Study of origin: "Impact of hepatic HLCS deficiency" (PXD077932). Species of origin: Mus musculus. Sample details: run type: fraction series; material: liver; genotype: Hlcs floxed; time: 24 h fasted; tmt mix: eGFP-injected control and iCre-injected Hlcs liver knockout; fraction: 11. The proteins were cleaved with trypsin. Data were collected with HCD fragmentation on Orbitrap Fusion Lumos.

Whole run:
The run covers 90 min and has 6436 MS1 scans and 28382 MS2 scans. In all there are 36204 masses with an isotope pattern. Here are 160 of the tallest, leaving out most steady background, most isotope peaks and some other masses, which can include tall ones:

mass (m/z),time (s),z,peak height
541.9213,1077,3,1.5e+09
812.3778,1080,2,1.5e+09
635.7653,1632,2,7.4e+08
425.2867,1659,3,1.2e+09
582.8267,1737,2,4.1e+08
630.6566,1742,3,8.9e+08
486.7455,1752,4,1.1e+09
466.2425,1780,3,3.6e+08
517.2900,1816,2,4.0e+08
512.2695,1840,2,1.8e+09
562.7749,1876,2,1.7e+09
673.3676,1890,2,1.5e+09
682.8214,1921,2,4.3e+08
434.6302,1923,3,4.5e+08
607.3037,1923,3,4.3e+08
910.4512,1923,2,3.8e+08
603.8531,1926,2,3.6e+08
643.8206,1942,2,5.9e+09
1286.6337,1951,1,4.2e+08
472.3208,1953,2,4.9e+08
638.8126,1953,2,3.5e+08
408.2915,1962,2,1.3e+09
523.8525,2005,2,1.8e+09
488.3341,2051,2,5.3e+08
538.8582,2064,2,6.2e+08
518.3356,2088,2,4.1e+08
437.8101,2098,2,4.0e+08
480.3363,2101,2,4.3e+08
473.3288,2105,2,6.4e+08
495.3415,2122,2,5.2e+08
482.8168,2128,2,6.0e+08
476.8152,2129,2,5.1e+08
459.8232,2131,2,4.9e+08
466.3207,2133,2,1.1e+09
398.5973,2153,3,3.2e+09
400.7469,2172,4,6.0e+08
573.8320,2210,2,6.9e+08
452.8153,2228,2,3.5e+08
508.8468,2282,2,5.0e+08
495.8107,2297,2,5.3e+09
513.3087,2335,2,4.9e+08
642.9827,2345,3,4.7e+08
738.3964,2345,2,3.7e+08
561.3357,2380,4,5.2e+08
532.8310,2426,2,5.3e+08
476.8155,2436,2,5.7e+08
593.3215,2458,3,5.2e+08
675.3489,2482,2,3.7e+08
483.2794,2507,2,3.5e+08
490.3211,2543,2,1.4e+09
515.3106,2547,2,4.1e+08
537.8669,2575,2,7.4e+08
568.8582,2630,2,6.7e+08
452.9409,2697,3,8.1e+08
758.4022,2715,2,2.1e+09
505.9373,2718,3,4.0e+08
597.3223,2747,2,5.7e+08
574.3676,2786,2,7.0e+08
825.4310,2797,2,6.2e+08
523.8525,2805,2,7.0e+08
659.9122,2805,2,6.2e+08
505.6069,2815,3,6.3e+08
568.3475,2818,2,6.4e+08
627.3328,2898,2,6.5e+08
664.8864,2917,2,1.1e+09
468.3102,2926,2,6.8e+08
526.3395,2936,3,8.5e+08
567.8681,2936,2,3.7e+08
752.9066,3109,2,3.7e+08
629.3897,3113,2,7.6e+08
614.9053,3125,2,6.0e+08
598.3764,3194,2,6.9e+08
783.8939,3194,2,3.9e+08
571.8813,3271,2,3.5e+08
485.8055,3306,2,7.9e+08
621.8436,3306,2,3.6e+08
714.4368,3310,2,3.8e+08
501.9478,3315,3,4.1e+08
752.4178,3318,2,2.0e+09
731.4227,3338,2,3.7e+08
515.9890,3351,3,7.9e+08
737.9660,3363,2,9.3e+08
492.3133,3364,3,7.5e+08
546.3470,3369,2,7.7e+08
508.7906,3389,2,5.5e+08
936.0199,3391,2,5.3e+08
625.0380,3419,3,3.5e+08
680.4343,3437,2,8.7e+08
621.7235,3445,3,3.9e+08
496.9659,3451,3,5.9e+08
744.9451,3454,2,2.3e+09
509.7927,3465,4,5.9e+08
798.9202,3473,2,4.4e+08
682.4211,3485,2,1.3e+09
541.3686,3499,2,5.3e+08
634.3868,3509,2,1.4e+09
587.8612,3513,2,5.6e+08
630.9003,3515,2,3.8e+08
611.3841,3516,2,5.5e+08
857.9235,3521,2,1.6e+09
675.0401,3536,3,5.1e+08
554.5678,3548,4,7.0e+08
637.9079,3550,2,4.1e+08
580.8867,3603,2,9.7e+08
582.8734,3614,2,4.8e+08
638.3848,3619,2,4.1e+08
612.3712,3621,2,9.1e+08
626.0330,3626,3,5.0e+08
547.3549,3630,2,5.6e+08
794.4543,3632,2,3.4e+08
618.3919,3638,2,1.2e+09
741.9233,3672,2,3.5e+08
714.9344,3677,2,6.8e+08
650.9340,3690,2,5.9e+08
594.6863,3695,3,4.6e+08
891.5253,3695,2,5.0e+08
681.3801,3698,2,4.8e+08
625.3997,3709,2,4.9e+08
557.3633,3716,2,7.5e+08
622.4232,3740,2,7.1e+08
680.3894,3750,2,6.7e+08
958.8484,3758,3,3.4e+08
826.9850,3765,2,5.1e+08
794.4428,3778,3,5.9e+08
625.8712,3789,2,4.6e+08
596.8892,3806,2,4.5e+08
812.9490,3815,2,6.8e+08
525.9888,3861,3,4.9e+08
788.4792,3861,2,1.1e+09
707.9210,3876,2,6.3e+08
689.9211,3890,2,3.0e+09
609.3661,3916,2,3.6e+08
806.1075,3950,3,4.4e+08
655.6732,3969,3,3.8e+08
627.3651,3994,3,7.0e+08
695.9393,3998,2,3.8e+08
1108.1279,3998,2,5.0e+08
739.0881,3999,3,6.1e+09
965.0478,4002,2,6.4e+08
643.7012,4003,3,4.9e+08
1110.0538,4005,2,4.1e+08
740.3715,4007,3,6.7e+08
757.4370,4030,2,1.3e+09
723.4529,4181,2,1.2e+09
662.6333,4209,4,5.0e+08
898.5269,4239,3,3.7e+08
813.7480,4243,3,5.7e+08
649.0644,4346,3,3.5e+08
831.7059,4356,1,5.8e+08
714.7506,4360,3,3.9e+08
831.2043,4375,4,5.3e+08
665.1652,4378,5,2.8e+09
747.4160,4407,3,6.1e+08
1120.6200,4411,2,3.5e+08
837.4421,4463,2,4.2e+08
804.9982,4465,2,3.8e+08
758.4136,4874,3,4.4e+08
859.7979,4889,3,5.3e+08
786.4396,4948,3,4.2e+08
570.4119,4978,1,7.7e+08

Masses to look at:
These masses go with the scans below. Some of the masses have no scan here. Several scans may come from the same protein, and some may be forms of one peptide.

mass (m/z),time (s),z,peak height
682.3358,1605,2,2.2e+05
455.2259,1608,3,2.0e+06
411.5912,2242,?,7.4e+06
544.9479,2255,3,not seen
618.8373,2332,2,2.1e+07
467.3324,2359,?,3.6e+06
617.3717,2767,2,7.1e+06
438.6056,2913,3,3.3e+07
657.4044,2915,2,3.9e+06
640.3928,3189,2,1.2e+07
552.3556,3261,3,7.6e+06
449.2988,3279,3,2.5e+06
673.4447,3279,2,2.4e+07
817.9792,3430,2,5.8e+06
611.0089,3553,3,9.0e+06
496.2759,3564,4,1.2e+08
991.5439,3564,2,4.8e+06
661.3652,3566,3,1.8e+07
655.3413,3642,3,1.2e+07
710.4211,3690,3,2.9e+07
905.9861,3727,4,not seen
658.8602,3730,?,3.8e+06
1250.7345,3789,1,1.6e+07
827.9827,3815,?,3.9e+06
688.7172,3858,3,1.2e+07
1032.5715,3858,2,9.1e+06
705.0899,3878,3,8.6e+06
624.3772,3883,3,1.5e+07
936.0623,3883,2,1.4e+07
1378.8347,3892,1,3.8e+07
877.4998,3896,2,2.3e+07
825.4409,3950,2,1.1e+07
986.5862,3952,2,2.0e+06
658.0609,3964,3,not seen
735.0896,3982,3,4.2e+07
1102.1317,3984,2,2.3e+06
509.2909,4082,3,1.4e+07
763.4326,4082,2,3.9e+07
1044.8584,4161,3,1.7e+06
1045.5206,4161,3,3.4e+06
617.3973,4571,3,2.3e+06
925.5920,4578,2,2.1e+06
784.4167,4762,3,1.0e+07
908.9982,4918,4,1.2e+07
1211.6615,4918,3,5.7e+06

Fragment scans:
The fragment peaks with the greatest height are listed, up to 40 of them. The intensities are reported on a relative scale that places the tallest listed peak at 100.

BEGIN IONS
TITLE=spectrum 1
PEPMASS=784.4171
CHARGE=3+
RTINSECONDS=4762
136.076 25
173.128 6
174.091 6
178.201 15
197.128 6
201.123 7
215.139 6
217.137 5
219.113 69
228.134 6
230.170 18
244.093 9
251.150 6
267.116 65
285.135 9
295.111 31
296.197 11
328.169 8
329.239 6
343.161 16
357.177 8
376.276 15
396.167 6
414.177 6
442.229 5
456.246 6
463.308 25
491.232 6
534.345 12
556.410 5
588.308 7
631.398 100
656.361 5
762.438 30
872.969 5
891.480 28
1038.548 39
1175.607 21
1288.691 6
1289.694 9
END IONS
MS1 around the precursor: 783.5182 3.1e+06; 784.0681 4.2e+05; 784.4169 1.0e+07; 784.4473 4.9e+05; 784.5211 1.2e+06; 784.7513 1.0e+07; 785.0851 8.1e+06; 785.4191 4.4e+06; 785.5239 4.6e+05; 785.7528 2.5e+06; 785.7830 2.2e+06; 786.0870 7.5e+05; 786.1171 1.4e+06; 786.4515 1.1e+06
Best match: YMLTVVQDILHFEMPASK[TMT6plex], probability 99%
From: Microsomal triglyceride transfer protein large subunit (Mttp, O08601)
Peak annotations:
136.08,Y immonium
173.13,internal-TV-28
197.13,internal-LT-18
201.12,internal-TV
215.14,internal-LT
228.13,internal-VQ
230.17,whole tag
244.09,internal-QD
251.15,internal-LH
267.12,a2
285.14,internal-HF
295.11,b2
343.16,internal-VQD
357.18,internal-QDI
376.28,y1
396.17,internal-HFE-18
414.18,internal-HFE
442.23,internal-VVQD
456.25,internal-VQDI
463.31,y2
491.23,b4-18
534.35,y3
588.31,y8^2
631.40,y4
762.44,y5
891.48,y6
1038.55,y7
1175.61,y8
1288.69,y9
1289.69,y9 isotope

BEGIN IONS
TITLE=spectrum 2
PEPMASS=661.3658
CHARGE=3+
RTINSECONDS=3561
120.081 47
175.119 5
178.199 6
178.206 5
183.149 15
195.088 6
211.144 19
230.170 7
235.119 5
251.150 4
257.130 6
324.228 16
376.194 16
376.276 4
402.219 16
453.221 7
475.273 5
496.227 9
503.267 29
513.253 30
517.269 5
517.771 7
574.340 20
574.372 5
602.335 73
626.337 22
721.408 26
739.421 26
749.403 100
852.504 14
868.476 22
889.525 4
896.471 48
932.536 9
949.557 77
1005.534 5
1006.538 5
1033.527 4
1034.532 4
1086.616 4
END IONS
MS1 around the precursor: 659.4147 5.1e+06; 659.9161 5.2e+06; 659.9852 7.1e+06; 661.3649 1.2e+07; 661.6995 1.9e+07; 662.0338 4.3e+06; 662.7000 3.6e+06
Best match: [TMT6plex]-GDTVFFHPLLIHGSGR, probability 99%
From: Phytanoyl-CoA dioxygenase, peroxisomal (Phyh, O35386)
Peak annotations:
120.08,F immonium
175.12,y1
183.15,internal-PL-28
195.09,internal-HG
211.14,internal-PL
230.17,whole tag
235.12,internal-HP
251.15,internal-IH
257.13,y5^2
324.23,internal-PLL
376.19,y4
402.22,b2
475.27,a3
496.23,y5-17
503.27,b3
513.25,y5
517.27,b7^2
517.77,b7^2 isotope
574.34,a4
574.37,internal-PLLIH
602.34,b4
626.34,y6
721.41,y7-18
739.42,y7
749.40,b5
852.50,y8
868.48,a6
896.47,b6
932.54,y9-17
949.56,y9
1005.53,a7
1006.54,a7 isotope
1033.53,b7
1034.53,b7 isotope
1086.62,y10

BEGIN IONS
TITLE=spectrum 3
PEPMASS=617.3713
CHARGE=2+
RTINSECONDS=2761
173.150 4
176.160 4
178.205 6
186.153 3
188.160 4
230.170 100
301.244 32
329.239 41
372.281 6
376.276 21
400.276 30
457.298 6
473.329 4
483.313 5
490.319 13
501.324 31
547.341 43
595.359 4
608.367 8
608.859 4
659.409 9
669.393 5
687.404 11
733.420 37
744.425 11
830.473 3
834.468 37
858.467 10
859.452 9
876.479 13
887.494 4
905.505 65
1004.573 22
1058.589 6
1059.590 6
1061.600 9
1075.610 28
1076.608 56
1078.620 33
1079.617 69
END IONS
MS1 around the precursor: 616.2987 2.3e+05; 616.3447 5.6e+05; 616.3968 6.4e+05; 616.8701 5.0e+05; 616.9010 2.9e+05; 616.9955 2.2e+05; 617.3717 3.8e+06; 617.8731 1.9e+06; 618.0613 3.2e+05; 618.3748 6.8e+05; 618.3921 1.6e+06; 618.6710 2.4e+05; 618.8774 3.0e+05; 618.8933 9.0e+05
Best match: [TMT6plex]-VATWGNK[TMT6plex], probability 99%
From: Glutathione S-transferase Mu 4 (Gstm4, Q8R5I6)
Peak annotations:
230.17,whole tag
301.24,a1
329.24,b1
372.28,a2
376.28,y1
400.28,b2
473.33,a3
483.31,b3-18
490.32,y2
501.32,b3
547.34,y3
608.37,precursor-18^2
608.86,precursor-17^2
659.41,a4
669.39,b4-18
687.40,b4
733.42,y4
744.43,b5
830.47,a6
834.47,y5
858.47,b6
887.49,y6-18
905.51,y6

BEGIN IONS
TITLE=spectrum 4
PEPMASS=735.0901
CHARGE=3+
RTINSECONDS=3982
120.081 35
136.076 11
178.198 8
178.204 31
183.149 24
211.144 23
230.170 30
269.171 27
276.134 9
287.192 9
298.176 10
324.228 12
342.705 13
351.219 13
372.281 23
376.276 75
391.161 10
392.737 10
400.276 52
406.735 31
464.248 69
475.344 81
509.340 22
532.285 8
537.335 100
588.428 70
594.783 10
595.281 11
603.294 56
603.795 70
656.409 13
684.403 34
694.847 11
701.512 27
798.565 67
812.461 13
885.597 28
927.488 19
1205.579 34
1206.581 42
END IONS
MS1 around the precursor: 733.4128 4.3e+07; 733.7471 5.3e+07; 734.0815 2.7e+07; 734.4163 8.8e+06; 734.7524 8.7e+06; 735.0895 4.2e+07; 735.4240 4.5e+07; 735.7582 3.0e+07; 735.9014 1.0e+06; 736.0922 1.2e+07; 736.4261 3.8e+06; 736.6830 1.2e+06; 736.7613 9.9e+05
Best match: [TMT6plex]-GIHFQDYDISPLLVK[TMT6plex], probability 99%
From: 15-hydroxyprostaglandin dehydrogenase [NAD(+)] (Hpgd, Q8VCC1)
Peak annotations:
120.08,F immonium
136.08,Y immonium
183.15,internal-PL-28
211.14,internal-PL
230.17,whole tag
269.17,b3^2
276.13,internal-FQ
287.19,b1
298.18,internal-ISP
324.23,internal-PLL
342.71,b4^2
372.28,a2
376.28,y1
391.16,internal-FQD
400.28,b2
406.74,b5^2
464.25,b6^2
475.34,y2
509.34,a3
537.34,b3
588.43,y3
594.78,b8-17^2
595.28,b8-17^2 isotope
603.29,b8^2
603.80,b8^2 isotope
656.41,a4
684.40,b4
701.51,y4
798.57,y5
812.46,b5
885.60,y6
927.49,b6
1205.58,b8
1206.58,b8 isotope

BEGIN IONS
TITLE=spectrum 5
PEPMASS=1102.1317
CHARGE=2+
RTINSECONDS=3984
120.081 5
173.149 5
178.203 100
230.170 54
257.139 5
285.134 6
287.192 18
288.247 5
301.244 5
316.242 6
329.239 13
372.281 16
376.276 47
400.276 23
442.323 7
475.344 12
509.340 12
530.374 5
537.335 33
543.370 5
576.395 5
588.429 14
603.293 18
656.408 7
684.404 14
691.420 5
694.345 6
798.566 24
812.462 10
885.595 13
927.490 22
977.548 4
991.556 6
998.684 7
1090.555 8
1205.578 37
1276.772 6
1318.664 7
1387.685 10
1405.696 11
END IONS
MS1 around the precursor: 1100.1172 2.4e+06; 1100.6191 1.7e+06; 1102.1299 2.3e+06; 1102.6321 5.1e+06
Same neutral mass as scan 4, in a different charge state and at about the same time. The peaks in common include that scan's b6, b8, b8^2, y1, y2, y3, y5 and y6.
Best match: [TMT6plex]-GIHFQDYDISPLLVK[TMT6plex], probability 99%
From: 15-hydroxyprostaglandin dehydrogenase [NAD(+)] (Hpgd, Q8VCC1)
Peak annotations:
120.08,F immonium
230.17,whole tag
257.14,internal-HF-28
285.13,internal-HF
287.19,b1
372.28,a2
376.28,y1
400.28,b2
475.34,y2
509.34,a3
537.34,b3
588.43,y3
603.29,b8^2
656.41,a4
684.40,b4
694.35,b10-18^2
798.57,y5
812.46,b5
885.60,y6
927.49,b6
998.68,y7
1090.56,b7
1205.58,b8
1276.77,y9
1318.66,b9
1387.69,b10-18
1405.70,b10

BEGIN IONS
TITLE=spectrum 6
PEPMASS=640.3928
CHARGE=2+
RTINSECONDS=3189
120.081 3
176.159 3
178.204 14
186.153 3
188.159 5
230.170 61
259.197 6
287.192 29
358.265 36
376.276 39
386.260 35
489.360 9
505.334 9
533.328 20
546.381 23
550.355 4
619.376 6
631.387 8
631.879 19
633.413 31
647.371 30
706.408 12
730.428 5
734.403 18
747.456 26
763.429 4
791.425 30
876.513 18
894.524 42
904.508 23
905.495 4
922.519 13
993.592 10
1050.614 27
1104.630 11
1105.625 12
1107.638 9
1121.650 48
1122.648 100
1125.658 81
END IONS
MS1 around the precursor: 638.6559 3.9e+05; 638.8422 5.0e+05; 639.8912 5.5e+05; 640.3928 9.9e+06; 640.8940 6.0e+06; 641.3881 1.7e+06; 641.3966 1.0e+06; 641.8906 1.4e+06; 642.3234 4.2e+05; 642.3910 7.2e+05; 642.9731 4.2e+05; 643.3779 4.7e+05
Best match: [TMT6plex]-GVFNSGLK[TMT6plex], probability 99%
From: Succinate--CoA ligase [GDP-forming] subunit beta, mitochondrial (Suclg2, Q9Z2I8)
Peak annotations:
120.08,F immonium
230.17,whole tag
259.20,a1
287.19,b1
358.27,a2
376.28,y1
386.26,b2
489.36,y2
505.33,a3
533.33,b3
546.38,y3
619.38,a4
631.39,precursor-18^2
631.88,precursor-17^2
633.41,y4
647.37,b4
706.41,a5
730.43,y5-17
734.40,b5
747.46,y5
763.43,a6
791.43,b6
876.51,y6-18
894.52,y6
904.51,b7
993.59,y7

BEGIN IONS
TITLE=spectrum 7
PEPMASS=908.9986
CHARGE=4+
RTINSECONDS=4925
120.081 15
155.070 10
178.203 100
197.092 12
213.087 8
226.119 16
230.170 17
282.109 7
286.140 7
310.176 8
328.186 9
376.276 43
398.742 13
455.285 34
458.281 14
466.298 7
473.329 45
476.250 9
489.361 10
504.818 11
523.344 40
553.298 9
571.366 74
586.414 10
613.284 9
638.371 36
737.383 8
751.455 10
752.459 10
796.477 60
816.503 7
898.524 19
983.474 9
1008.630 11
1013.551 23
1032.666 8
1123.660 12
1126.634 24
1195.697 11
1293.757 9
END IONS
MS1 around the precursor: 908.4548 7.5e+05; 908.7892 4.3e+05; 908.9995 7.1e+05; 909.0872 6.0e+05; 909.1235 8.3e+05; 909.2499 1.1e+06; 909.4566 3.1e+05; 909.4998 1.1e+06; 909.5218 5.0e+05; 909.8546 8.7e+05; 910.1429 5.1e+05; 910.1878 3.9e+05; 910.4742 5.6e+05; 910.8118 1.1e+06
Best match: [TMT6plex]-EVLPQLVDAVTSAQTPDSLEAILDFLDFK[TMT6plex], probability 90%
From: Microsomal triglyceride transfer protein large subunit (Mttp, O08601)
Peak annotations:
120.08,F immonium
213.09,internal-PD
226.12,internal-PQ
230.17,whole tag
286.14,internal-VDA
328.19,internal-LVD
376.28,y1
458.28,b2
523.34,y2
553.30,internal-PQLVD
571.37,b3
613.28,internal-PDSLEA
638.37,y3
751.46,y4
796.48,b5
898.52,y5
1008.63,b7
1013.55,y6
1123.66,b8
1126.63,y7
1293.76,b10

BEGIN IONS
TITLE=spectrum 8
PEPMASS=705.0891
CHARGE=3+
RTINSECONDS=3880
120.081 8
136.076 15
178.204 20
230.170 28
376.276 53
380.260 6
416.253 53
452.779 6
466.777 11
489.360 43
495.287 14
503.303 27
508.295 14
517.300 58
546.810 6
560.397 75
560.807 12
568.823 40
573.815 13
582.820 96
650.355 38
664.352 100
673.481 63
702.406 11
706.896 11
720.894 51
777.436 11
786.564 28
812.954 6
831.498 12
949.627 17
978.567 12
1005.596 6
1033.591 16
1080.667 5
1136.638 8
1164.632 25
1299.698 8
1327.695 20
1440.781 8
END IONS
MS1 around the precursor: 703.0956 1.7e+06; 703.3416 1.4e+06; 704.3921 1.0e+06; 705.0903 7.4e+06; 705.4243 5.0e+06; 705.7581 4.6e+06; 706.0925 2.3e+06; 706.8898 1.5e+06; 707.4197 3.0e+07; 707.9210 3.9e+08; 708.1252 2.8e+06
Best match: [TMT6plex]-K[TMT6plex]EDTTMYLLALK[TMT6plex], probability 99%
From: Microsomal triglyceride transfer protein large subunit (Mttp, O08601)
Peak annotations:
136.08,Y immonium
230.17,whole tag
376.28,y1
416.25,b3^2
466.78,b4^2
489.36,y2
508.30,b5-18^2
517.30,b5^2
560.40,y3
573.82,b6-18^2
582.82,b6^2
664.35,b7^2
673.48,y4
720.89,b8^2
777.44,b9^2
786.56,y5
812.95,b10^2
831.50,b3
949.63,y6
1005.60,a5
1033.59,b5
1080.67,y7
1136.64,a6
1164.63,b6
1299.70,a7
1327.70,b7
1440.78,b8

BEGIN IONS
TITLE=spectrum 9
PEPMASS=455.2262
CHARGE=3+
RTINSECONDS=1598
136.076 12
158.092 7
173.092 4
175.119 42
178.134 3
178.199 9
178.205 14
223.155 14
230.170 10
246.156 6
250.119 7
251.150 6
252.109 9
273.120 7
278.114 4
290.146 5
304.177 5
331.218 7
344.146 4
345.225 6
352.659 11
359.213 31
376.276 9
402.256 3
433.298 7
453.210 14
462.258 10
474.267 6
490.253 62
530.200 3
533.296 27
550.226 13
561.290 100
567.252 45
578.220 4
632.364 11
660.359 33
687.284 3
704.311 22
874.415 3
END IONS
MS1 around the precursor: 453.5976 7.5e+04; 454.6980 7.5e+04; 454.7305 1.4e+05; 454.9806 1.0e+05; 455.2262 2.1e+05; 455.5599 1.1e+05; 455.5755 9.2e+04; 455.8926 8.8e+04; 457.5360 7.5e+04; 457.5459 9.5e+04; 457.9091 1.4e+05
Best match: [TMT6plex]-EMAVHNYDR, probability 99%
From: Microsomal triglyceride transfer protein large subunit (Mttp, O08601)
Peak annotations:
136.08,Y immonium
158.09,y1-17
175.12,y1
230.17,whole tag
250.12,internal-NY-28
252.11,internal-HN
273.12,y2-17
278.11,internal-NY
290.15,y2
331.22,a1
344.15,y5-17^2
352.66,y5^2
359.21,b1
453.21,y3
462.26,a2
490.25,b2
530.20,internal-HNYD
533.30,a3
550.23,y4-17
561.29,b3
567.25,y4
632.36,a4
660.36,b4
687.28,y5-17
704.31,y5
874.42,y7

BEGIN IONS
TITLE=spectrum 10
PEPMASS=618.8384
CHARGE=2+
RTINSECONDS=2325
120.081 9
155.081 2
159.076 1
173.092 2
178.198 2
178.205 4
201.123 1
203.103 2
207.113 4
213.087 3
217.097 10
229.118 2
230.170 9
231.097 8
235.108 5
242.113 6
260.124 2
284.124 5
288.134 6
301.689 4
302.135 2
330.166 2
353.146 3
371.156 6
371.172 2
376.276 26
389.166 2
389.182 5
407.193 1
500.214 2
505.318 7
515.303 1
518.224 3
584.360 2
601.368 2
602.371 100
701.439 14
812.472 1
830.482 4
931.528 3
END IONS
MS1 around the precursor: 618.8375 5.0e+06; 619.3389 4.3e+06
Best match: FSATEVPEK[TMT6plex], probability 99%
From: Complement component C9 (C9, P06683)
Peak annotations:
120.08,F immonium
155.08,internal-AT-18
159.08,internal-SA
173.09,internal-AT
201.12,internal-EV-28
203.10,internal-TE-28
207.11,a2
213.09,internal-TE-18
217.10,b2-18
229.12,internal-EV
230.17,whole tag
231.10,internal-TE
235.11,b2
242.11,internal-SAT-18
260.12,internal-SAT
284.12,internal-ATE-18
288.13,b3-18
302.14,internal-ATE
330.17,internal-TEV
376.28,y1
389.17,internal-SATE
389.18,b4-18
407.19,b4
505.32,y2
518.22,b5-18
584.36,y3-18
602.37,y3
701.44,y4
812.47,y5-18
830.48,y5
931.53,y6

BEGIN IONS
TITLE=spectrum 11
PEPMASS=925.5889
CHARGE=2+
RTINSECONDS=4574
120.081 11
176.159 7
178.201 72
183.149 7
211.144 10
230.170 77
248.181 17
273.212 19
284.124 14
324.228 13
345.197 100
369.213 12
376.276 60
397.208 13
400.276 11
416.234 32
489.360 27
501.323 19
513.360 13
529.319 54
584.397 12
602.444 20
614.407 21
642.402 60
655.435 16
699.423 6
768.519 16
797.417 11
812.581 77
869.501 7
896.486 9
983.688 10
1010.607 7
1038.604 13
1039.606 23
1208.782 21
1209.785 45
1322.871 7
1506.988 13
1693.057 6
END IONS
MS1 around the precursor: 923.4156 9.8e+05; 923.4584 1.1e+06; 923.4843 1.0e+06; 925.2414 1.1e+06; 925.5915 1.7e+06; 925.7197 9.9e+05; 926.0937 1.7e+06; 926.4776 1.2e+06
Best match: [TMT6plex]-N[Deamidated]ALLPEGIPLLLK[TMT6plex], probability 99%
From: Microsomal triglyceride transfer protein large subunit (Mttp, O08601)
Peak annotations:
183.15,internal-LP-28
211.14,internal-LP
230.17,whole tag
284.12,internal-PEG
324.23,internal-LLP
345.20,b1
376.28,y1
397.21,internal-LPEG
416.23,b2
489.36,y2
501.32,a3
529.32,b3
602.44,y3
614.41,a4
642.40,b4
812.58,y5
1010.61,a8
1038.60,b8
1208.78,y9

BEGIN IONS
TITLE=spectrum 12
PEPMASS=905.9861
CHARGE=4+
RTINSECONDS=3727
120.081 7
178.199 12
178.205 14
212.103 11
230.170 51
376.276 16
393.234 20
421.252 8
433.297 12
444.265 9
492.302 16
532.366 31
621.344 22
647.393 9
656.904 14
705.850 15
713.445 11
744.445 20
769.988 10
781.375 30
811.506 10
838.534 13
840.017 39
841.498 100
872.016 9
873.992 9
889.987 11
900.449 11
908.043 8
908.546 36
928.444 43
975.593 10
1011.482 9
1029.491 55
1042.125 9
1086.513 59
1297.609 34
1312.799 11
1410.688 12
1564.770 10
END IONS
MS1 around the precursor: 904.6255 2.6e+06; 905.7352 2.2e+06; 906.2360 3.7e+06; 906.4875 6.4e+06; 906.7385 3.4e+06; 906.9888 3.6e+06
Best match: [TMT6plex]-YVEC[Carbamidomethyl]FTGPNIM[Oxidation]ALHGM[Oxidation]LINK[TMT6plex]PPDVGK[TMT6plex], probability 99%
From: Phytanoyl-CoA dioxygenase, peroxisomal (Phyh, O35386)
Peak annotations:
120.08,F immonium
212.10,internal-PN
230.17,whole tag
376.28,y1
393.23,b1
421.25,y6^2
433.30,y2
492.30,b2
532.37,y3
621.34,b3
647.39,y4
656.90,y8^2
713.45,y9^2
744.45,y5
769.99,y10^2
781.38,b4
840.02,y12-64^2
841.50,y6
872.02,y12^2
889.99,precursor-64^4
900.45,a5
928.44,b5
1011.48,b6-18
1029.49,b6
1086.51,b7
1297.61,b9
1312.80,y8
1410.69,b10
1564.77,b12-64

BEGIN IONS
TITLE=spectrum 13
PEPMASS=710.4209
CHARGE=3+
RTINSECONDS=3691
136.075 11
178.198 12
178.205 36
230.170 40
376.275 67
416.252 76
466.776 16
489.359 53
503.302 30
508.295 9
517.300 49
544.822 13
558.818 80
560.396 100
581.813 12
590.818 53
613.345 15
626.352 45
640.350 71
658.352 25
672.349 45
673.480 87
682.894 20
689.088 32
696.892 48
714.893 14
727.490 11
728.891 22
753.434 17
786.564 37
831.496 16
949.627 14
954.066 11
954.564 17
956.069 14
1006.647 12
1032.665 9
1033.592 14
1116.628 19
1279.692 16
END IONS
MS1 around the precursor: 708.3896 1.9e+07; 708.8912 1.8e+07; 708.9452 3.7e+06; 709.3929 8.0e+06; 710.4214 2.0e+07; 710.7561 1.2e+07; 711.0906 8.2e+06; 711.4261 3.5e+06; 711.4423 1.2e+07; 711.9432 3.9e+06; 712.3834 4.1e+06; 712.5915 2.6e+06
Against scan 8, this peptide measures about 16.00 Da heavier. Shared peaks include scan 8's b5, b5^2, y1, y2, y3, y4, y5 and y6. Shifted by that mass, divided by the ion's charge: that scan's b6^2 to 590.82, b7^2 to 672.35, b8^2 to 728.89.
Best match: [TMT6plex]-K[TMT6plex]EDTTM[Oxidation]YLLALK[TMT6plex], probability 99%
From: Microsomal triglyceride transfer protein large subunit (Mttp, O08601)
Peak annotations:
136.08,Y immonium
230.17,whole tag
376.28,y1
416.25,b3^2
466.78,b4^2
489.36,y2
508.30,b5-18^2
517.30,b5^2
560.40,y3
581.81,b6-18^2
590.82,b6^2
672.35,b7^2
673.48,y4
689.09,precursor-64^3
728.89,b8^2
786.56,y5
831.50,b3
949.63,y6
1032.67,y7-64
1033.59,b5
1116.63,b6-64
1279.69,b7-64

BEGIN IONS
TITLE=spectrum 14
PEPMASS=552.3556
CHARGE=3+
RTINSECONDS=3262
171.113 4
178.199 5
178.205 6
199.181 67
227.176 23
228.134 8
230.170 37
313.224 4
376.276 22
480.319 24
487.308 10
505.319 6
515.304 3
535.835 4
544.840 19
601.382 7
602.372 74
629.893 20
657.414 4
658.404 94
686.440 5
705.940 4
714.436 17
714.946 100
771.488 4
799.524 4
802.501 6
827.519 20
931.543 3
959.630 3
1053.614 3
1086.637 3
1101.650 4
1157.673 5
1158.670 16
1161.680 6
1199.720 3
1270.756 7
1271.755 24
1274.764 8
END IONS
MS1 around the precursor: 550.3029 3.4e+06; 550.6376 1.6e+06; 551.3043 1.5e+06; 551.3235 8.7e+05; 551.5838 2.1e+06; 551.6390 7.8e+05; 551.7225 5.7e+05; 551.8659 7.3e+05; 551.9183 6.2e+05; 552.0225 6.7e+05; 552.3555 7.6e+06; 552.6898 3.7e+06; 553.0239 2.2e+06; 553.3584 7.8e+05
Best match: LILGGLEK[TMT6plex]PEK[TMT6plex], probability 99%
From: Microsomal triglyceride transfer protein large subunit (Mttp, O08601)
Peak annotations:
171.11,internal-LG
199.18,a2
227.18,b2
228.13,internal-LGG
230.17,whole tag
376.28,y1
480.32,y4^2
487.31,y2-18
505.32,y2
535.84,y5-18^2
544.84,y5^2
601.38,y6^2
602.37,y3
629.89,y7^2
657.41,internal-GLEK[TMT6plex]
658.40,y8^2
705.94,y9-18^2
714.95,y9^2
771.49,y10^2
959.63,y4

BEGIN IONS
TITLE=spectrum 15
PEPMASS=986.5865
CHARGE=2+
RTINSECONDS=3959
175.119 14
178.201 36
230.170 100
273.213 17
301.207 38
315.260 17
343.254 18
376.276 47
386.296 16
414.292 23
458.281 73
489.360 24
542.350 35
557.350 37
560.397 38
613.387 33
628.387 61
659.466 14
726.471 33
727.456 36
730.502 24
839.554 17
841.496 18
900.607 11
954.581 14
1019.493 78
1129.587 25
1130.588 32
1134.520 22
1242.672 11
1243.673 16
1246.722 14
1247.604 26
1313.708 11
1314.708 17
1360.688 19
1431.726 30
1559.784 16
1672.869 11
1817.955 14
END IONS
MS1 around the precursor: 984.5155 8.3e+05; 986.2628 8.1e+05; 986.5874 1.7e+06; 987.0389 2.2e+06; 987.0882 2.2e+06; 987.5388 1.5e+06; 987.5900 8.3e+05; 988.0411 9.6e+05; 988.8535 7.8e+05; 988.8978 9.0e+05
Best match: [TMT6plex]-IDVAVNC[Carbamidomethyl]AGIAVAIK[TMT6plex], probability 99%
From: 3-hydroxyacyl-CoA dehydrogenase type-2 (Hsd17b10, O08756)
Peak annotations:
230.17,whole tag
315.26,a1
343.25,b1
376.28,y1
458.28,b2
489.36,y2
557.35,b3
560.40,y3
628.39,b4
659.47,y4
727.46,b5
730.50,y5
841.50,b6
900.61,y7
1129.59,b9
1130.59,b9 isotope
1242.67,b10
1243.67,b10 isotope
1313.71,b11
1314.71,b11 isotope

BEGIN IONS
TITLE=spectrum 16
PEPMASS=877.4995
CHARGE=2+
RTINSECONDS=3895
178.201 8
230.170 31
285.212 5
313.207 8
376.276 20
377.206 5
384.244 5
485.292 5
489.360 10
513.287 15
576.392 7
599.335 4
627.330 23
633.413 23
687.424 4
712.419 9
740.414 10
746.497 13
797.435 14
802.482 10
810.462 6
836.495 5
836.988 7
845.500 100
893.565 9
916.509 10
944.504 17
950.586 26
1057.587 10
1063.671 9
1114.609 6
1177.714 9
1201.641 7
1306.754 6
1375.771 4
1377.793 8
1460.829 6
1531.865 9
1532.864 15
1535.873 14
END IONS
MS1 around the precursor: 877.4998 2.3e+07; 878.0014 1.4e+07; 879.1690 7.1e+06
Best match: [TMT6plex]-M[Oxidation]AENLGFLGSLK[TMT6plex], probability 99%
From: Succinate--CoA ligase [GDP-forming] subunit beta, mitochondrial (Suclg2, Q9Z2I8)
Peak annotations:
230.17,whole tag
376.28,y1
377.21,b1
384.24,b2-64
489.36,y2
513.29,b3-64
576.39,y3
627.33,b4-64
633.41,y4
740.41,b5-64
746.50,y5
797.44,b6-64
845.50,precursor-64^2
893.57,y6
944.50,b7-64
950.59,y7
1057.59,b8-64
1063.67,y8
1114.61,b9-64
1177.71,y9
1201.64,b10-64
1306.75,y10
1377.79,y11

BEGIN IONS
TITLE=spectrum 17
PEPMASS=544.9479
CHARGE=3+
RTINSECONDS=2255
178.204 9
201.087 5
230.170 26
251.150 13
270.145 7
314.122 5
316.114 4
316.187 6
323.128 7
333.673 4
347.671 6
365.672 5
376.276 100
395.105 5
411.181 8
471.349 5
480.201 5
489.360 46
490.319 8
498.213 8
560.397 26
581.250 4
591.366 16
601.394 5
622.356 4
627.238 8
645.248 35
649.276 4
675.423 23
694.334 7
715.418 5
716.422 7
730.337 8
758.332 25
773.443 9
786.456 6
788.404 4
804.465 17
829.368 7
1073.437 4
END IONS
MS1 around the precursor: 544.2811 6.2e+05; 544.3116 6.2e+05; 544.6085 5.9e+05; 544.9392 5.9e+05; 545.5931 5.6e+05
Best match: LHC[Carbamidomethyl]SM[Oxidation]LAEDAIK[TMT6plex], probability 99%
From: Iron-sulfur cluster assembly enzyme ISCU (Iscu, Q9D7P6)
Peak annotations:
201.09,internal-AE
230.17,whole tag
251.15,b2
314.12,b5-18^2
316.11,internal-AED
323.13,b5^2
376.28,y1
395.11,internal-C[Carbamidomethyl]SM[Oxidation]
411.18,b3
471.35,y2-18
480.20,b4-18
489.36,y2
498.21,b4
560.40,y3
581.25,b5-64
627.24,b5-18
645.25,b5
675.42,y4
694.33,b6-64
730.34,a6
758.33,b6
786.46,y5-18
804.47,y5
829.37,b7
1073.44,b9

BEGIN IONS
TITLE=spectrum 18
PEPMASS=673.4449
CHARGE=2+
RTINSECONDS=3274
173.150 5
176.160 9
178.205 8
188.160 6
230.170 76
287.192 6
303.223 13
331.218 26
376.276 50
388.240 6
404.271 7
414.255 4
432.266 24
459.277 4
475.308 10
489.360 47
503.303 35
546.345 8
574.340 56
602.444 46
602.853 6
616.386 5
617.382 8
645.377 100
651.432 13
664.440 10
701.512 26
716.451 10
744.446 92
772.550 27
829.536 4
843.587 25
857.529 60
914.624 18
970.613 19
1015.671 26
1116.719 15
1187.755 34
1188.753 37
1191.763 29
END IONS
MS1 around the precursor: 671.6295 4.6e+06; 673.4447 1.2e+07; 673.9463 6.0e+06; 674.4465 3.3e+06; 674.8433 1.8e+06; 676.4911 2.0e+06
Best match: [TMT6plex]-TTAAAVILK[TMT6plex], probability 99%
From: Microsomal triglyceride transfer protein large subunit (Mttp, O08601)
Peak annotations:
230.17,whole tag
303.22,a1
331.22,b1
376.28,y1
404.27,a2
414.26,b2-18
432.27,b2
475.31,a3
489.36,y2
503.30,b3
546.35,a4
574.34,b4
602.44,y3
617.38,a5
645.38,b5
664.44,precursor-18^2
701.51,y4
716.45,a6
744.45,b6
772.55,y5
829.54,a7
843.59,y6
857.53,b7
914.62,y7
970.61,b8
1015.67,y8

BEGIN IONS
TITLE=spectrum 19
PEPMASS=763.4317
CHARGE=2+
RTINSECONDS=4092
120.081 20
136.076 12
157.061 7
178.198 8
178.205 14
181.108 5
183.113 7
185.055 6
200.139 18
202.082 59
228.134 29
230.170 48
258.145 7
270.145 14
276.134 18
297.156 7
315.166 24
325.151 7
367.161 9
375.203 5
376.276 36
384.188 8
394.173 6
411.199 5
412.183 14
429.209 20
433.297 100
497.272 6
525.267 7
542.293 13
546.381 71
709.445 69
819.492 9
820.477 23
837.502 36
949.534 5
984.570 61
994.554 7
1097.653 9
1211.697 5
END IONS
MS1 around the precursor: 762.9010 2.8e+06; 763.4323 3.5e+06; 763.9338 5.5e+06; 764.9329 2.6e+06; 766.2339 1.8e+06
Best match: SNLNIFQYIGK[TMT6plex], probability 99%
From: Microsomal triglyceride transfer protein large subunit (Mttp, O08601)
Peak annotations:
120.08,F immonium
136.08,Y immonium
185.06,b2-17
200.14,internal-NL-28
202.08,b2
228.13,internal-NL
230.17,whole tag
276.13,internal-FQ
297.16,b3-18
315.17,b3
375.20,internal-NIF
376.28,y1
411.20,b4-18
412.18,b4-17
429.21,b4
433.30,y2
525.27,b5-17
542.29,b5
546.38,y3
709.45,y4
820.48,y5-17
837.50,y5
984.57,y6
1097.65,y7
1211.70,y8

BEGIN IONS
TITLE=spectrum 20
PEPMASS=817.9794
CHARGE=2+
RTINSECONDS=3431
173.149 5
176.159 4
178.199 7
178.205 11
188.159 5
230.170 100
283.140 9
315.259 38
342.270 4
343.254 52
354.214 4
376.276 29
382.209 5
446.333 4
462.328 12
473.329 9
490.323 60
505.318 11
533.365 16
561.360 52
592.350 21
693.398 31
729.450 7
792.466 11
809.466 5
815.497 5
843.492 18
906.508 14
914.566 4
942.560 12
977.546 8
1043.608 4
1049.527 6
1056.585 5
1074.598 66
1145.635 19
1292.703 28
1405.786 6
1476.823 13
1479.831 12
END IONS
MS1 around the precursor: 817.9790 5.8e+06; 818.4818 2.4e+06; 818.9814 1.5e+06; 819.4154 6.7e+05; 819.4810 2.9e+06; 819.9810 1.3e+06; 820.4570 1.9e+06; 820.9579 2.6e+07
Best match: [TMT6plex]-IFAPANVTSEK[TMT6plex], probability 99%
From: 3-hydroxyacyl-CoA dehydrogenase type-2 (Hsd17b10, O08756)
Peak annotations:
230.17,whole tag
283.14,internal-PAN
315.26,a1
343.25,b1
376.28,y1
382.21,internal-PANV
462.33,a2
490.32,b2
505.32,y2
533.37,a3
561.36,b3
592.35,y3
693.40,y4
729.45,b5
792.47,y5
809.47,precursor-17^2
815.50,a6
843.49,b6
906.51,y6
914.57,a7
942.56,b7
977.55,y7
1043.61,b8
1056.59,y8-18
1074.60,y8
1145.64,y9
1292.70,y10

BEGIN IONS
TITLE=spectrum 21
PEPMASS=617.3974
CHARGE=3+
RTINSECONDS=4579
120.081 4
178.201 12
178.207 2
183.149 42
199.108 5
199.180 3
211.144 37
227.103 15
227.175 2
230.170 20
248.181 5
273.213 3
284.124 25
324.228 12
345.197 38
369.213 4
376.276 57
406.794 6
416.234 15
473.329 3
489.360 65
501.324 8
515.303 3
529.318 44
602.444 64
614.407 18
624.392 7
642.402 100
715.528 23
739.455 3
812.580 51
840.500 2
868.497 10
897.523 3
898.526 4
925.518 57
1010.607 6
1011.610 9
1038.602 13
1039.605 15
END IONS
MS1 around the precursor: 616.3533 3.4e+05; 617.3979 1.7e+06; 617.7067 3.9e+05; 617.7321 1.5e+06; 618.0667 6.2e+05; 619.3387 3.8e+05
The same neutral mass as scan 11, at another charge and at about the same time. The peaks in common include that scan's b2, b3, b4, b8, y1, y2, y3 and y5.
Best match: [TMT6plex]-N[Deamidated]ALLPEGIPLLLK[TMT6plex], probability 99%
From: Microsomal triglyceride transfer protein large subunit (Mttp, O08601)
Peak annotations:
183.15,internal-LP-28
199.11,internal-PE-28
199.18,internal-LL-28
211.14,internal-LP
227.10,internal-PE
227.18,internal-LL
230.17,whole tag
284.12,internal-PEG
324.23,internal-LLP
345.20,b1
376.28,y1
406.79,y5^2
416.23,b2
489.36,y2
501.32,a3
529.32,b3
602.44,y3
614.41,a4
624.39,b4-18
642.40,b4
715.53,y4
739.46,b5
812.58,y5
840.50,a6
868.50,b6
897.52,a7
898.53,a7 isotope
925.52,b7
1010.61,a8
1038.60,b8
1039.61,b8 isotope

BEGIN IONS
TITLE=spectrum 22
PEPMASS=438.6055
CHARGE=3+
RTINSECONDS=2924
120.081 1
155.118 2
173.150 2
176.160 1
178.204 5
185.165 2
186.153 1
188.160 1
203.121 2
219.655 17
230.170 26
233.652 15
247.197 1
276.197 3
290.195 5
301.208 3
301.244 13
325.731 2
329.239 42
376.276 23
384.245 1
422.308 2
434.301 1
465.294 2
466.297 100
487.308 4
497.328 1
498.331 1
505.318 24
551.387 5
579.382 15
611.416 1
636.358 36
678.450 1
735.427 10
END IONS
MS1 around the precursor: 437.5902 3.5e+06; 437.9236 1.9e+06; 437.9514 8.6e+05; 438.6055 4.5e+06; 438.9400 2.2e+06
Best match: [TMT6plex]-VHLVMEK[TMT6plex], probability 99%
From: Phytanoyl-CoA dioxygenase, peroxisomal (Phyh, O35386)
Peak annotations:
230.17,whole tag
233.65,b2^2
290.20,b3^2
301.24,a1
329.24,b1
376.28,y1
466.30,b2
487.31,y2-18
505.32,y2
551.39,a3
579.38,b3
636.36,y3
678.45,b4
735.43,y4

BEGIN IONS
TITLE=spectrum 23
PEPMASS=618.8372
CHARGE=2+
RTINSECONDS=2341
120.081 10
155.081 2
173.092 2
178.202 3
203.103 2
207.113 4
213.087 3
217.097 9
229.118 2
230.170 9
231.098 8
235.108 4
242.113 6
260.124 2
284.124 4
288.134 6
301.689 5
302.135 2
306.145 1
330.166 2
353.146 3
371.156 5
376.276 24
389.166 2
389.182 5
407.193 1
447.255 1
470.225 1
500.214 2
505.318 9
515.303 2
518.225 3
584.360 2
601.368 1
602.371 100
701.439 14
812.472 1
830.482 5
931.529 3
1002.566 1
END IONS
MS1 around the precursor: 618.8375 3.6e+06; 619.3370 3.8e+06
The same precursor as scan 10 and at about the same time. The peaks in common include scan 10's b2, b4, y1, y2, y3, y4, y5 and y6.
Best match: FSATEVPEK[TMT6plex], probability 99%
From: Complement component C9 (C9, P06683)
Peak annotations:
120.08,F immonium
155.08,internal-AT-18
173.09,internal-AT
203.10,internal-TE-28
207.11,a2
213.09,internal-TE-18
217.10,b2-18
229.12,internal-EV
230.17,whole tag
231.10,internal-TE
235.11,b2
242.11,internal-SAT-18
260.12,internal-SAT
284.12,internal-ATE-18
288.13,b3-18
302.14,internal-ATE
306.15,b3
330.17,internal-TEV
376.28,y1
389.17,internal-SATE
389.18,b4-18
407.19,b4
505.32,y2
518.23,b5-18
584.36,y3-18
602.37,y3
701.44,y4
812.47,y5-18
830.48,y5
931.53,y6
1002.57,y7

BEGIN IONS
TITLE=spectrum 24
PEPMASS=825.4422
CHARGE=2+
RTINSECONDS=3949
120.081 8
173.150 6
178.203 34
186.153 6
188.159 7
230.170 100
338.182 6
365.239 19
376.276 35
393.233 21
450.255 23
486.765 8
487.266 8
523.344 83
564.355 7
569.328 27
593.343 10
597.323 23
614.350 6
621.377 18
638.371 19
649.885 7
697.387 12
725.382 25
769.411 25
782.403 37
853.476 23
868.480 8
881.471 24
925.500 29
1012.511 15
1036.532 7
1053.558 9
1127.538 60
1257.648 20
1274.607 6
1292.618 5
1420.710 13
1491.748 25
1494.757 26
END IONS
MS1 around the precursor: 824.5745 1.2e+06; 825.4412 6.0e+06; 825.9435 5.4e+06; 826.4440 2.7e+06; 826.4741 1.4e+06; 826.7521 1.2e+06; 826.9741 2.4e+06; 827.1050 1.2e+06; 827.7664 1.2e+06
Best match: [TMT6plex]-YGFQGVMDFK[TMT6plex], probability 99%
From: Phytanoyl-CoA dioxygenase, peroxisomal (Phyh, O35386)
Peak annotations:
120.08,F immonium
230.17,whole tag
365.24,a1
376.28,y1
393.23,b1
450.26,b2
523.34,y2
569.33,a3
597.32,b3
638.37,y3
697.39,a4
725.38,b4
769.41,y4
782.40,b5
853.48,a6
868.48,y5
881.47,b6
925.50,y6
1012.51,b7
1036.53,y7-17
1053.56,y7
1127.54,b8
1257.65,y9
1274.61,b9

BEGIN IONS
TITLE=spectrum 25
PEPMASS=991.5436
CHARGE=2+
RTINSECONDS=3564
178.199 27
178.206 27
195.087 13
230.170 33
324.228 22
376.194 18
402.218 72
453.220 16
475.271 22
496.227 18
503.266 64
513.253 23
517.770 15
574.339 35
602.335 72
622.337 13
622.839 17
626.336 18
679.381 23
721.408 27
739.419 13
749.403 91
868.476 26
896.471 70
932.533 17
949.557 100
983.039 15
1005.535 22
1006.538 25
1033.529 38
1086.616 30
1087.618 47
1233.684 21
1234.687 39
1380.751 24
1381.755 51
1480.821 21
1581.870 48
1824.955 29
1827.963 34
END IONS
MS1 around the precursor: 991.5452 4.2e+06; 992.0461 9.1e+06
The same neutral mass as scan 2, in a different charge state and at about the same time. Recurring here: that scan's b6, b7, y4, y5, y6, y7, y9 and y10.
Best match: [TMT6plex]-GDTVFFHPLLIHGSGR, probability 99%
From: Phytanoyl-CoA dioxygenase, peroxisomal (Phyh, O35386)
Peak annotations:
195.09,internal-HG
230.17,whole tag
324.23,internal-PLL
376.19,y4
402.22,b2
475.27,a3
496.23,y5-17
503.27,b3
513.25,y5
574.34,a4
602.34,b4
622.34,b9^2
622.84,b9^2 isotope
626.34,y6
721.41,y7-18
739.42,y7
749.40,b5
868.48,a6
896.47,b6
932.53,y9-17
949.56,y9
983.04,precursor-17^2
1005.54,a7
1006.54,a7 isotope
1033.53,b7
1086.62,y10
1233.68,y11
1380.75,y12

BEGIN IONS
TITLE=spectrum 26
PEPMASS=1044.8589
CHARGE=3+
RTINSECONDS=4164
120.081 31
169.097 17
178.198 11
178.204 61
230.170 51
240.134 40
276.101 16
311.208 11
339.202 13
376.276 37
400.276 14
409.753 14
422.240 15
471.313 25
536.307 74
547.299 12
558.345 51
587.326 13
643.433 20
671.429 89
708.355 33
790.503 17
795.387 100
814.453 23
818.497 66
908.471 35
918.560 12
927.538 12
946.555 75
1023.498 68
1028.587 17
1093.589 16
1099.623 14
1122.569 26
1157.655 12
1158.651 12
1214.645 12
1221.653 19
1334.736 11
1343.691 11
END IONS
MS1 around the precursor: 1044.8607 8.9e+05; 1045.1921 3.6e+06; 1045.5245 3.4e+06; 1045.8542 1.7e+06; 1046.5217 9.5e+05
Best match: [TMT6plex]-GLASLFQM[Oxidation]QLSSGTTNEVDISGDC[Carbamidomethyl]K[TMT6plex], probability 99%
From: Microsomal triglyceride transfer protein large subunit (Mttp, O08601)
Peak annotations:
120.08,F immonium
230.17,whole tag
276.10,internal-QM[Oxidation]
376.28,y1
400.28,b2
471.31,b3
536.31,y2
558.35,b4
643.43,a5
671.43,b5
708.36,y4
790.50,a6
795.39,y5
818.50,b6
908.47,y6
918.56,a7
946.56,b7
1023.50,y7
1093.59,b8
1122.57,y8
1157.66,b9-64
1158.65,b9-64 isotope
1221.65,b9
1334.74,b10

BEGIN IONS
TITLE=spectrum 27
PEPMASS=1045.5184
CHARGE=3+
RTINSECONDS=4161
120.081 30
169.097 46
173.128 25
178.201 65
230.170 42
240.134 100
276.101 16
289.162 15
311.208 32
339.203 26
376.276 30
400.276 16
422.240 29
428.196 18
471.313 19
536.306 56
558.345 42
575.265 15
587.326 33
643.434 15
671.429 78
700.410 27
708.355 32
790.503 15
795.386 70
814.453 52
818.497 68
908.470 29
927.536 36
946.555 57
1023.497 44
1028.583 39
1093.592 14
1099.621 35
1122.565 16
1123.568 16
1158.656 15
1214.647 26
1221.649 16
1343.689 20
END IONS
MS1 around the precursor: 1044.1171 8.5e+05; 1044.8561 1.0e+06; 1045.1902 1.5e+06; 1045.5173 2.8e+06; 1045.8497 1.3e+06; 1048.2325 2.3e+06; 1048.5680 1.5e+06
Best match: [TMT6plex]-GLASLFQM[Oxidation]QLSSGTTN[Deamidated]EVDISGDC[Carbamidomethyl]K[TMT6plex] isolated at M+1, probability 85%
From: Microsomal triglyceride transfer protein large subunit (Mttp, O08601)
Peak annotations:
120.08,F immonium
230.17,whole tag
276.10,internal-QM[Oxidation]
376.28,y1
400.28,b2
471.31,b3
536.31,y2
558.35,b4
643.43,a5
671.43,b5
708.36,y4
790.50,a6
795.39,y5
818.50,b6
908.47,y6
946.56,b7
1023.50,y7
1093.59,b8
1122.57,y8
1123.57,y8 isotope
1221.65,b9

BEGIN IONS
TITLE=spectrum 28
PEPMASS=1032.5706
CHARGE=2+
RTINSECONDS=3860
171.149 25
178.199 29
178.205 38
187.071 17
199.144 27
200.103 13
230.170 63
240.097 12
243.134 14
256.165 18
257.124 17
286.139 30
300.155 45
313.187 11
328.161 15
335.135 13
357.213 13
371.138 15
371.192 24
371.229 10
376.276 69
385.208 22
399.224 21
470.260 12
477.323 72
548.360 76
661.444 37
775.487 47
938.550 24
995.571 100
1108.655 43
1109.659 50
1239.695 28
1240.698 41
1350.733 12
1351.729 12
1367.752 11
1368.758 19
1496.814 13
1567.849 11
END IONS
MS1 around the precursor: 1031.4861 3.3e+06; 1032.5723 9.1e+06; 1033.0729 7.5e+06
Best match: VVGELAQQMIGYNLATK[TMT6plex], probability 99%
From: Succinate--CoA ligase [GDP-forming] subunit beta, mitochondrial (Suclg2, Q9Z2I8)
Peak annotations:
171.15,a2
187.07,internal-GE
199.14,b2
200.10,internal-AQ
230.17,whole tag
243.13,internal-EL
256.17,b3
257.12,internal-QQ
286.14,internal-VGE
300.16,internal-GEL
313.19,internal-LAQ
328.16,internal-AQQ
335.14,internal-GYN
357.21,a4
371.19,internal-GELA
376.28,y1
385.21,b4
399.22,internal-VGEL
477.32,y2
548.36,y3
661.44,y4
775.49,y5
938.55,y6
995.57,y7
1108.66,y8
1109.66,y8 isotope
1239.70,y9
1240.70,y9 isotope
1350.73,y10-17
1351.73,y10-17 isotope
1367.75,y10

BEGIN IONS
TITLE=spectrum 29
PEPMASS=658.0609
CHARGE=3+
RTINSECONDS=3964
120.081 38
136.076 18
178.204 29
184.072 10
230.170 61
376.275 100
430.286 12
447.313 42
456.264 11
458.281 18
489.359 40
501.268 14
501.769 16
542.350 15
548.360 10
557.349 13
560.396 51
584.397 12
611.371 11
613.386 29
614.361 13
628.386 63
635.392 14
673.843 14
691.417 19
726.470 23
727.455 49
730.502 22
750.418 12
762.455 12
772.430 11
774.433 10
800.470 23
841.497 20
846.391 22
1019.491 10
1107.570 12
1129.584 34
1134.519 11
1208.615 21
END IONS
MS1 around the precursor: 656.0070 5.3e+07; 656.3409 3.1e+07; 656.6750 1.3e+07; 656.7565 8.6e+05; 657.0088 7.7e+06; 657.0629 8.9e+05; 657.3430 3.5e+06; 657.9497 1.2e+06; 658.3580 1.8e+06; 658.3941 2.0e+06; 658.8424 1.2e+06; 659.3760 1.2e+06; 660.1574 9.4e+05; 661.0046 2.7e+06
Same neutral mass as scan 15, at another charge and at about the same time. Shared peaks include that scan's b4, b5, b6, b9, y1, y2, y3 and y5.
Best match: [TMT6plex]-IDVAVNC[Carbamidomethyl]AGIAVAIK[TMT6plex], probability 99%
From: 3-hydroxyacyl-CoA dehydrogenase type-2 (Hsd17b10, O08756)
Peak annotations:
230.17,whole tag
376.28,y1
430.29,a2
458.28,b2
489.36,y2
557.35,b3
560.40,y3
628.39,b4
727.46,b5
730.50,y5
841.50,b6
1129.58,b9

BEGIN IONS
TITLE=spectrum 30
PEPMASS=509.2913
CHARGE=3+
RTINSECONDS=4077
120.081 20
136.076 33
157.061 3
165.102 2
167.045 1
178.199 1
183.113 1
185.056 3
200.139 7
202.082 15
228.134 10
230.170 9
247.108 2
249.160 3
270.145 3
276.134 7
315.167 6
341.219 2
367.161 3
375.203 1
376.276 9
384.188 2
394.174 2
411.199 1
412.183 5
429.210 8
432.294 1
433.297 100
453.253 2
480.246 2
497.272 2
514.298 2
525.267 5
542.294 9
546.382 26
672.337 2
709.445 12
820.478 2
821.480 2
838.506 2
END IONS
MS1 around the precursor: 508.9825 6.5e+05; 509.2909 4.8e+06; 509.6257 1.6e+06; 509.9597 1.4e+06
Same neutral mass as scan 19, in a different charge state and at about the same time. The peaks in common include scan 19's b2, b3, b4, b5, y1, y2, y3 and y4.
Best match: SNLNIFQYIGK[TMT6plex], probability 99%
From: Microsomal triglyceride transfer protein large subunit (Mttp, O08601)
Peak annotations:
120.08,F immonium
136.08,Y immonium
185.06,b2-17
200.14,internal-NL-28
202.08,b2
228.13,internal-NL
230.17,whole tag
276.13,internal-FQ
315.17,b3
341.22,internal-LNI
375.20,internal-NIF
376.28,y1
411.20,b4-18
412.18,b4-17
429.21,b4
433.30,y2
514.30,a5
525.27,b5-17
542.29,b5
546.38,y3
672.34,b6-17
709.45,y4
820.48,y5-17

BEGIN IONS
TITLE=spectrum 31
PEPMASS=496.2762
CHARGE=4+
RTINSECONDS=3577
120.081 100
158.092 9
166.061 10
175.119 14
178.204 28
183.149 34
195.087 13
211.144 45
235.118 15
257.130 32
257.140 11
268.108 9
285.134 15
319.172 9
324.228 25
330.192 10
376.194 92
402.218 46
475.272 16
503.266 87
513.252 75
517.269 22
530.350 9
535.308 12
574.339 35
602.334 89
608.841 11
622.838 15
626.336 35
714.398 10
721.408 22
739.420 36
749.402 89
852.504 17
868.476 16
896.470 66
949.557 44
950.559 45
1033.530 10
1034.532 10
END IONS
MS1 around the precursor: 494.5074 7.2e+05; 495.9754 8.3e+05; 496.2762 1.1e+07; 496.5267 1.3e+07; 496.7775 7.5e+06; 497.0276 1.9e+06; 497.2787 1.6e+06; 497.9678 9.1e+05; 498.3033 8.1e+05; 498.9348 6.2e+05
The same neutral mass as scan 2, at another charge and at about the same time. Shared peaks include scan 2's y1, y4, y5, y5^2, y6, y7, y8 and y9.
Best match: [TMT6plex]-GDTVFFHPLLIHGSGR, probability 99%
From: Phytanoyl-CoA dioxygenase, peroxisomal (Phyh, O35386)
Peak annotations:
120.08,F immonium
158.09,y1-17
175.12,y1
183.15,internal-PL-28
195.09,internal-HG
211.14,internal-PL
235.12,internal-HP
257.13,y5^2
257.14,internal-FH-28
285.13,internal-FH
319.17,y3
324.23,internal-PLL
376.19,y4
402.22,b2
475.27,a3
503.27,b3
513.25,y5
517.27,b7^2
574.34,a4
602.33,b4
626.34,y6
721.41,y7-18
739.42,y7
749.40,b5
852.50,y8
868.48,a6
896.47,b6
949.56,y9
950.56,y9 isotope
1033.53,b7
1034.53,b7 isotope

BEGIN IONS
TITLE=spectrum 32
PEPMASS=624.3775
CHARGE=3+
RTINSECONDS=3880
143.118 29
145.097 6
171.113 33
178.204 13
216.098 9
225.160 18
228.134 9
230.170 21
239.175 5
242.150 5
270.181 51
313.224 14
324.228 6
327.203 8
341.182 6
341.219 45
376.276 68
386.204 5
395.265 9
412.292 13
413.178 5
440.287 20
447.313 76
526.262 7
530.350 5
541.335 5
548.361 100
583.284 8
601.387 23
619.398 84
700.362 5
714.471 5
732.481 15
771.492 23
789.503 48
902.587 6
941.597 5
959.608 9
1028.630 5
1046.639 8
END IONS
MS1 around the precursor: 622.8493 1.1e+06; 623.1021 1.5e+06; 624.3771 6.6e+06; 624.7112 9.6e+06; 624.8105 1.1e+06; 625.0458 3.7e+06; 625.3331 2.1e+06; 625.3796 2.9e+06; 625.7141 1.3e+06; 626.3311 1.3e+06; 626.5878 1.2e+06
Best match: GLVAVVTGGASGLGLATAK[TMT6plex], probability 99%
From: a variant or close relative of 3-hydroxyacyl-CoA dehydrogenase type-2 (Hsd17b10, O08756)
Peak annotations:
143.12,a2
171.11,b2
216.10,internal-TGG
228.13,internal-GLG
230.17,whole tag
242.15,internal-GLA
270.18,b3
313.22,a4
341.22,b4
376.28,y1
412.29,a5
440.29,b5
447.31,y2
530.35,y3-18
548.36,y3
601.39,y4-18
619.40,y4
714.47,y5-18
732.48,y5
771.49,y6-18
789.50,y6
902.59,y7
941.60,y8-18
959.61,y8
1028.63,y9-18
1046.64,y9

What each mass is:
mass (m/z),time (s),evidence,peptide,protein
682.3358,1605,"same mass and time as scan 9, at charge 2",[TMT6plex]-EMAVHNYDR,Mttp
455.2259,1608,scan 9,[TMT6plex]-EMAVHNYDR,Mttp
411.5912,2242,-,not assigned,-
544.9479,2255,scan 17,LHC[Carbamidomethyl]SM[Oxidation]LAEDAIK[TMT6plex],Iscu
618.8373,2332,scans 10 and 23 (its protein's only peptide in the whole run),FSATEVPEK[TMT6plex],C9 (rests on one peptide)
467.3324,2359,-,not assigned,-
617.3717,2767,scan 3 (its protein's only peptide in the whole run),[TMT6plex]-VATWGNK[TMT6plex],Gstm4 (rests on one peptide)
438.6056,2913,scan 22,[TMT6plex]-VHLVMEK[TMT6plex],Phyh
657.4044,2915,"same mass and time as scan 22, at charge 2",[TMT6plex]-VHLVMEK[TMT6plex],Phyh
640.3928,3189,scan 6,[TMT6plex]-GVFNSGLK[TMT6plex],Suclg2
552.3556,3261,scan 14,LILGGLEK[TMT6plex]PEK[TMT6plex],Mttp
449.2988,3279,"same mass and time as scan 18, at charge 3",[TMT6plex]-TTAAAVILK[TMT6plex],Mttp
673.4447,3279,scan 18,[TMT6plex]-TTAAAVILK[TMT6plex],Mttp
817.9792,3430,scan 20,[TMT6plex]-IFAPANVTSEK[TMT6plex],Hsd17b10
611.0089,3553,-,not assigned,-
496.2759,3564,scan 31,[TMT6plex]-GDTVFFHPLLIHGSGR,Phyh
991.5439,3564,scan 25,[TMT6plex]-GDTVFFHPLLIHGSGR,Phyh
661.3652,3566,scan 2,[TMT6plex]-GDTVFFHPLLIHGSGR,Phyh
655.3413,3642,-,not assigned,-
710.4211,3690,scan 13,[TMT6plex]-K[TMT6plex]EDTTM[Oxidation]YLLALK[TMT6plex],Mttp
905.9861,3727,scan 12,[TMT6plex]-YVEC[Carbamidomethyl]FTGPNIM[Oxidation]ALHGM[Oxidation]LINK[TMT6plex]PPDVGK[TMT6plex],Phyh
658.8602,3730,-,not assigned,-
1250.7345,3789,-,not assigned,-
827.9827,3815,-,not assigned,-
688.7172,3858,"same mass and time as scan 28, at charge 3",VVGELAQQMIGYNLATK[TMT6plex],Suclg2
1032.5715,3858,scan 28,VVGELAQQMIGYNLATK[TMT6plex],Suclg2
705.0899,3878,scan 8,[TMT6plex]-K[TMT6plex]EDTTMYLLALK[TMT6plex],Mttp
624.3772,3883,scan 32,GLVAVVTGGASGLGLATAK[TMT6plex],a variant or close relative of Hsd17b10
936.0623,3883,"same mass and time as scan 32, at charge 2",GLVAVVTGGASGLGLATAK[TMT6plex],a variant or close relative of Hsd17b10
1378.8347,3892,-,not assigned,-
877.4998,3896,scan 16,[TMT6plex]-M[Oxidation]AENLGFLGSLK[TMT6plex],Suclg2
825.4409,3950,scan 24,[TMT6plex]-YGFQGVMDFK[TMT6plex],Phyh
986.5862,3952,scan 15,[TMT6plex]-IDVAVNC[Carbamidomethyl]AGIAVAIK[TMT6plex],Hsd17b10
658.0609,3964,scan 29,[TMT6plex]-IDVAVNC[Carbamidomethyl]AGIAVAIK[TMT6plex],Hsd17b10
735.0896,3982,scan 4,[TMT6plex]-GIHFQDYDISPLLVK[TMT6plex],Hpgd
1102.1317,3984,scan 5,[TMT6plex]-GIHFQDYDISPLLVK[TMT6plex],Hpgd
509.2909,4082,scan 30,SNLNIFQYIGK[TMT6plex],Mttp
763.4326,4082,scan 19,SNLNIFQYIGK[TMT6plex],Mttp
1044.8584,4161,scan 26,[TMT6plex]-GLASLFQM[Oxidation]QLSSGTTNEVDISGDC[Carbamidomethyl]K[TMT6plex],Mttp
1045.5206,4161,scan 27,[TMT6plex]-GLASLFQM[Oxidation]QLSSGTTN[Deamidated]EVDISGDC[Carbamidomethyl]K[TMT6plex] isolated at M+1,Mttp
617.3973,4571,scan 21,[TMT6plex]-N[Deamidated]ALLPEGIPLLLK[TMT6plex],Mttp
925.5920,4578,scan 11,[TMT6plex]-N[Deamidated]ALLPEGIPLLLK[TMT6plex],Mttp
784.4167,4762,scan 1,YMLTVVQDILHFEMPASK[TMT6plex],Mttp
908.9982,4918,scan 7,[TMT6plex]-EVLPQLVDAVTSAQTPDSLEAILDFLDFK[TMT6plex],Mttp
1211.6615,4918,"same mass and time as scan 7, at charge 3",[TMT6plex]-EVLPQLVDAVTSAQTPDSLEAILDFLDFK[TMT6plex],Mttp

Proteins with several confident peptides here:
- Scans 1, 7, 8, 9, 11, 13, 14, 18, 19, 21, 26, 27 and 30: 9 peptides of Microsomal triglyceride transfer protein large subunit (Mttp, O08601). These scans cover residues 151-175, 354-382, 456-491, 541-549, 573-590, 598-606 and 645-655 of its 894 residues.
- Scans 2, 12, 22, 24, 25 and 31: 4 peptides of Phytanoyl-CoA dioxygenase, peroxisomal (Phyh, O35386). These scans cover residues 142-167, 246-268 and 312-321 of its 338 residues.
- Scans 6, 16 and 28: 3 peptides of Succinate--CoA ligase [GDP-forming] subunit beta, mitochondrial (Suclg2, Q9Z2I8). These scans cover residues 95-102, 113-129 and 208-219 of its 433 residues.
- Scans 15, 20, 29 and 32: 3 peptides of 3-hydroxyacyl-CoA dehydrogenase type-2 (Hsd17b10, O08756) or of its close relatives.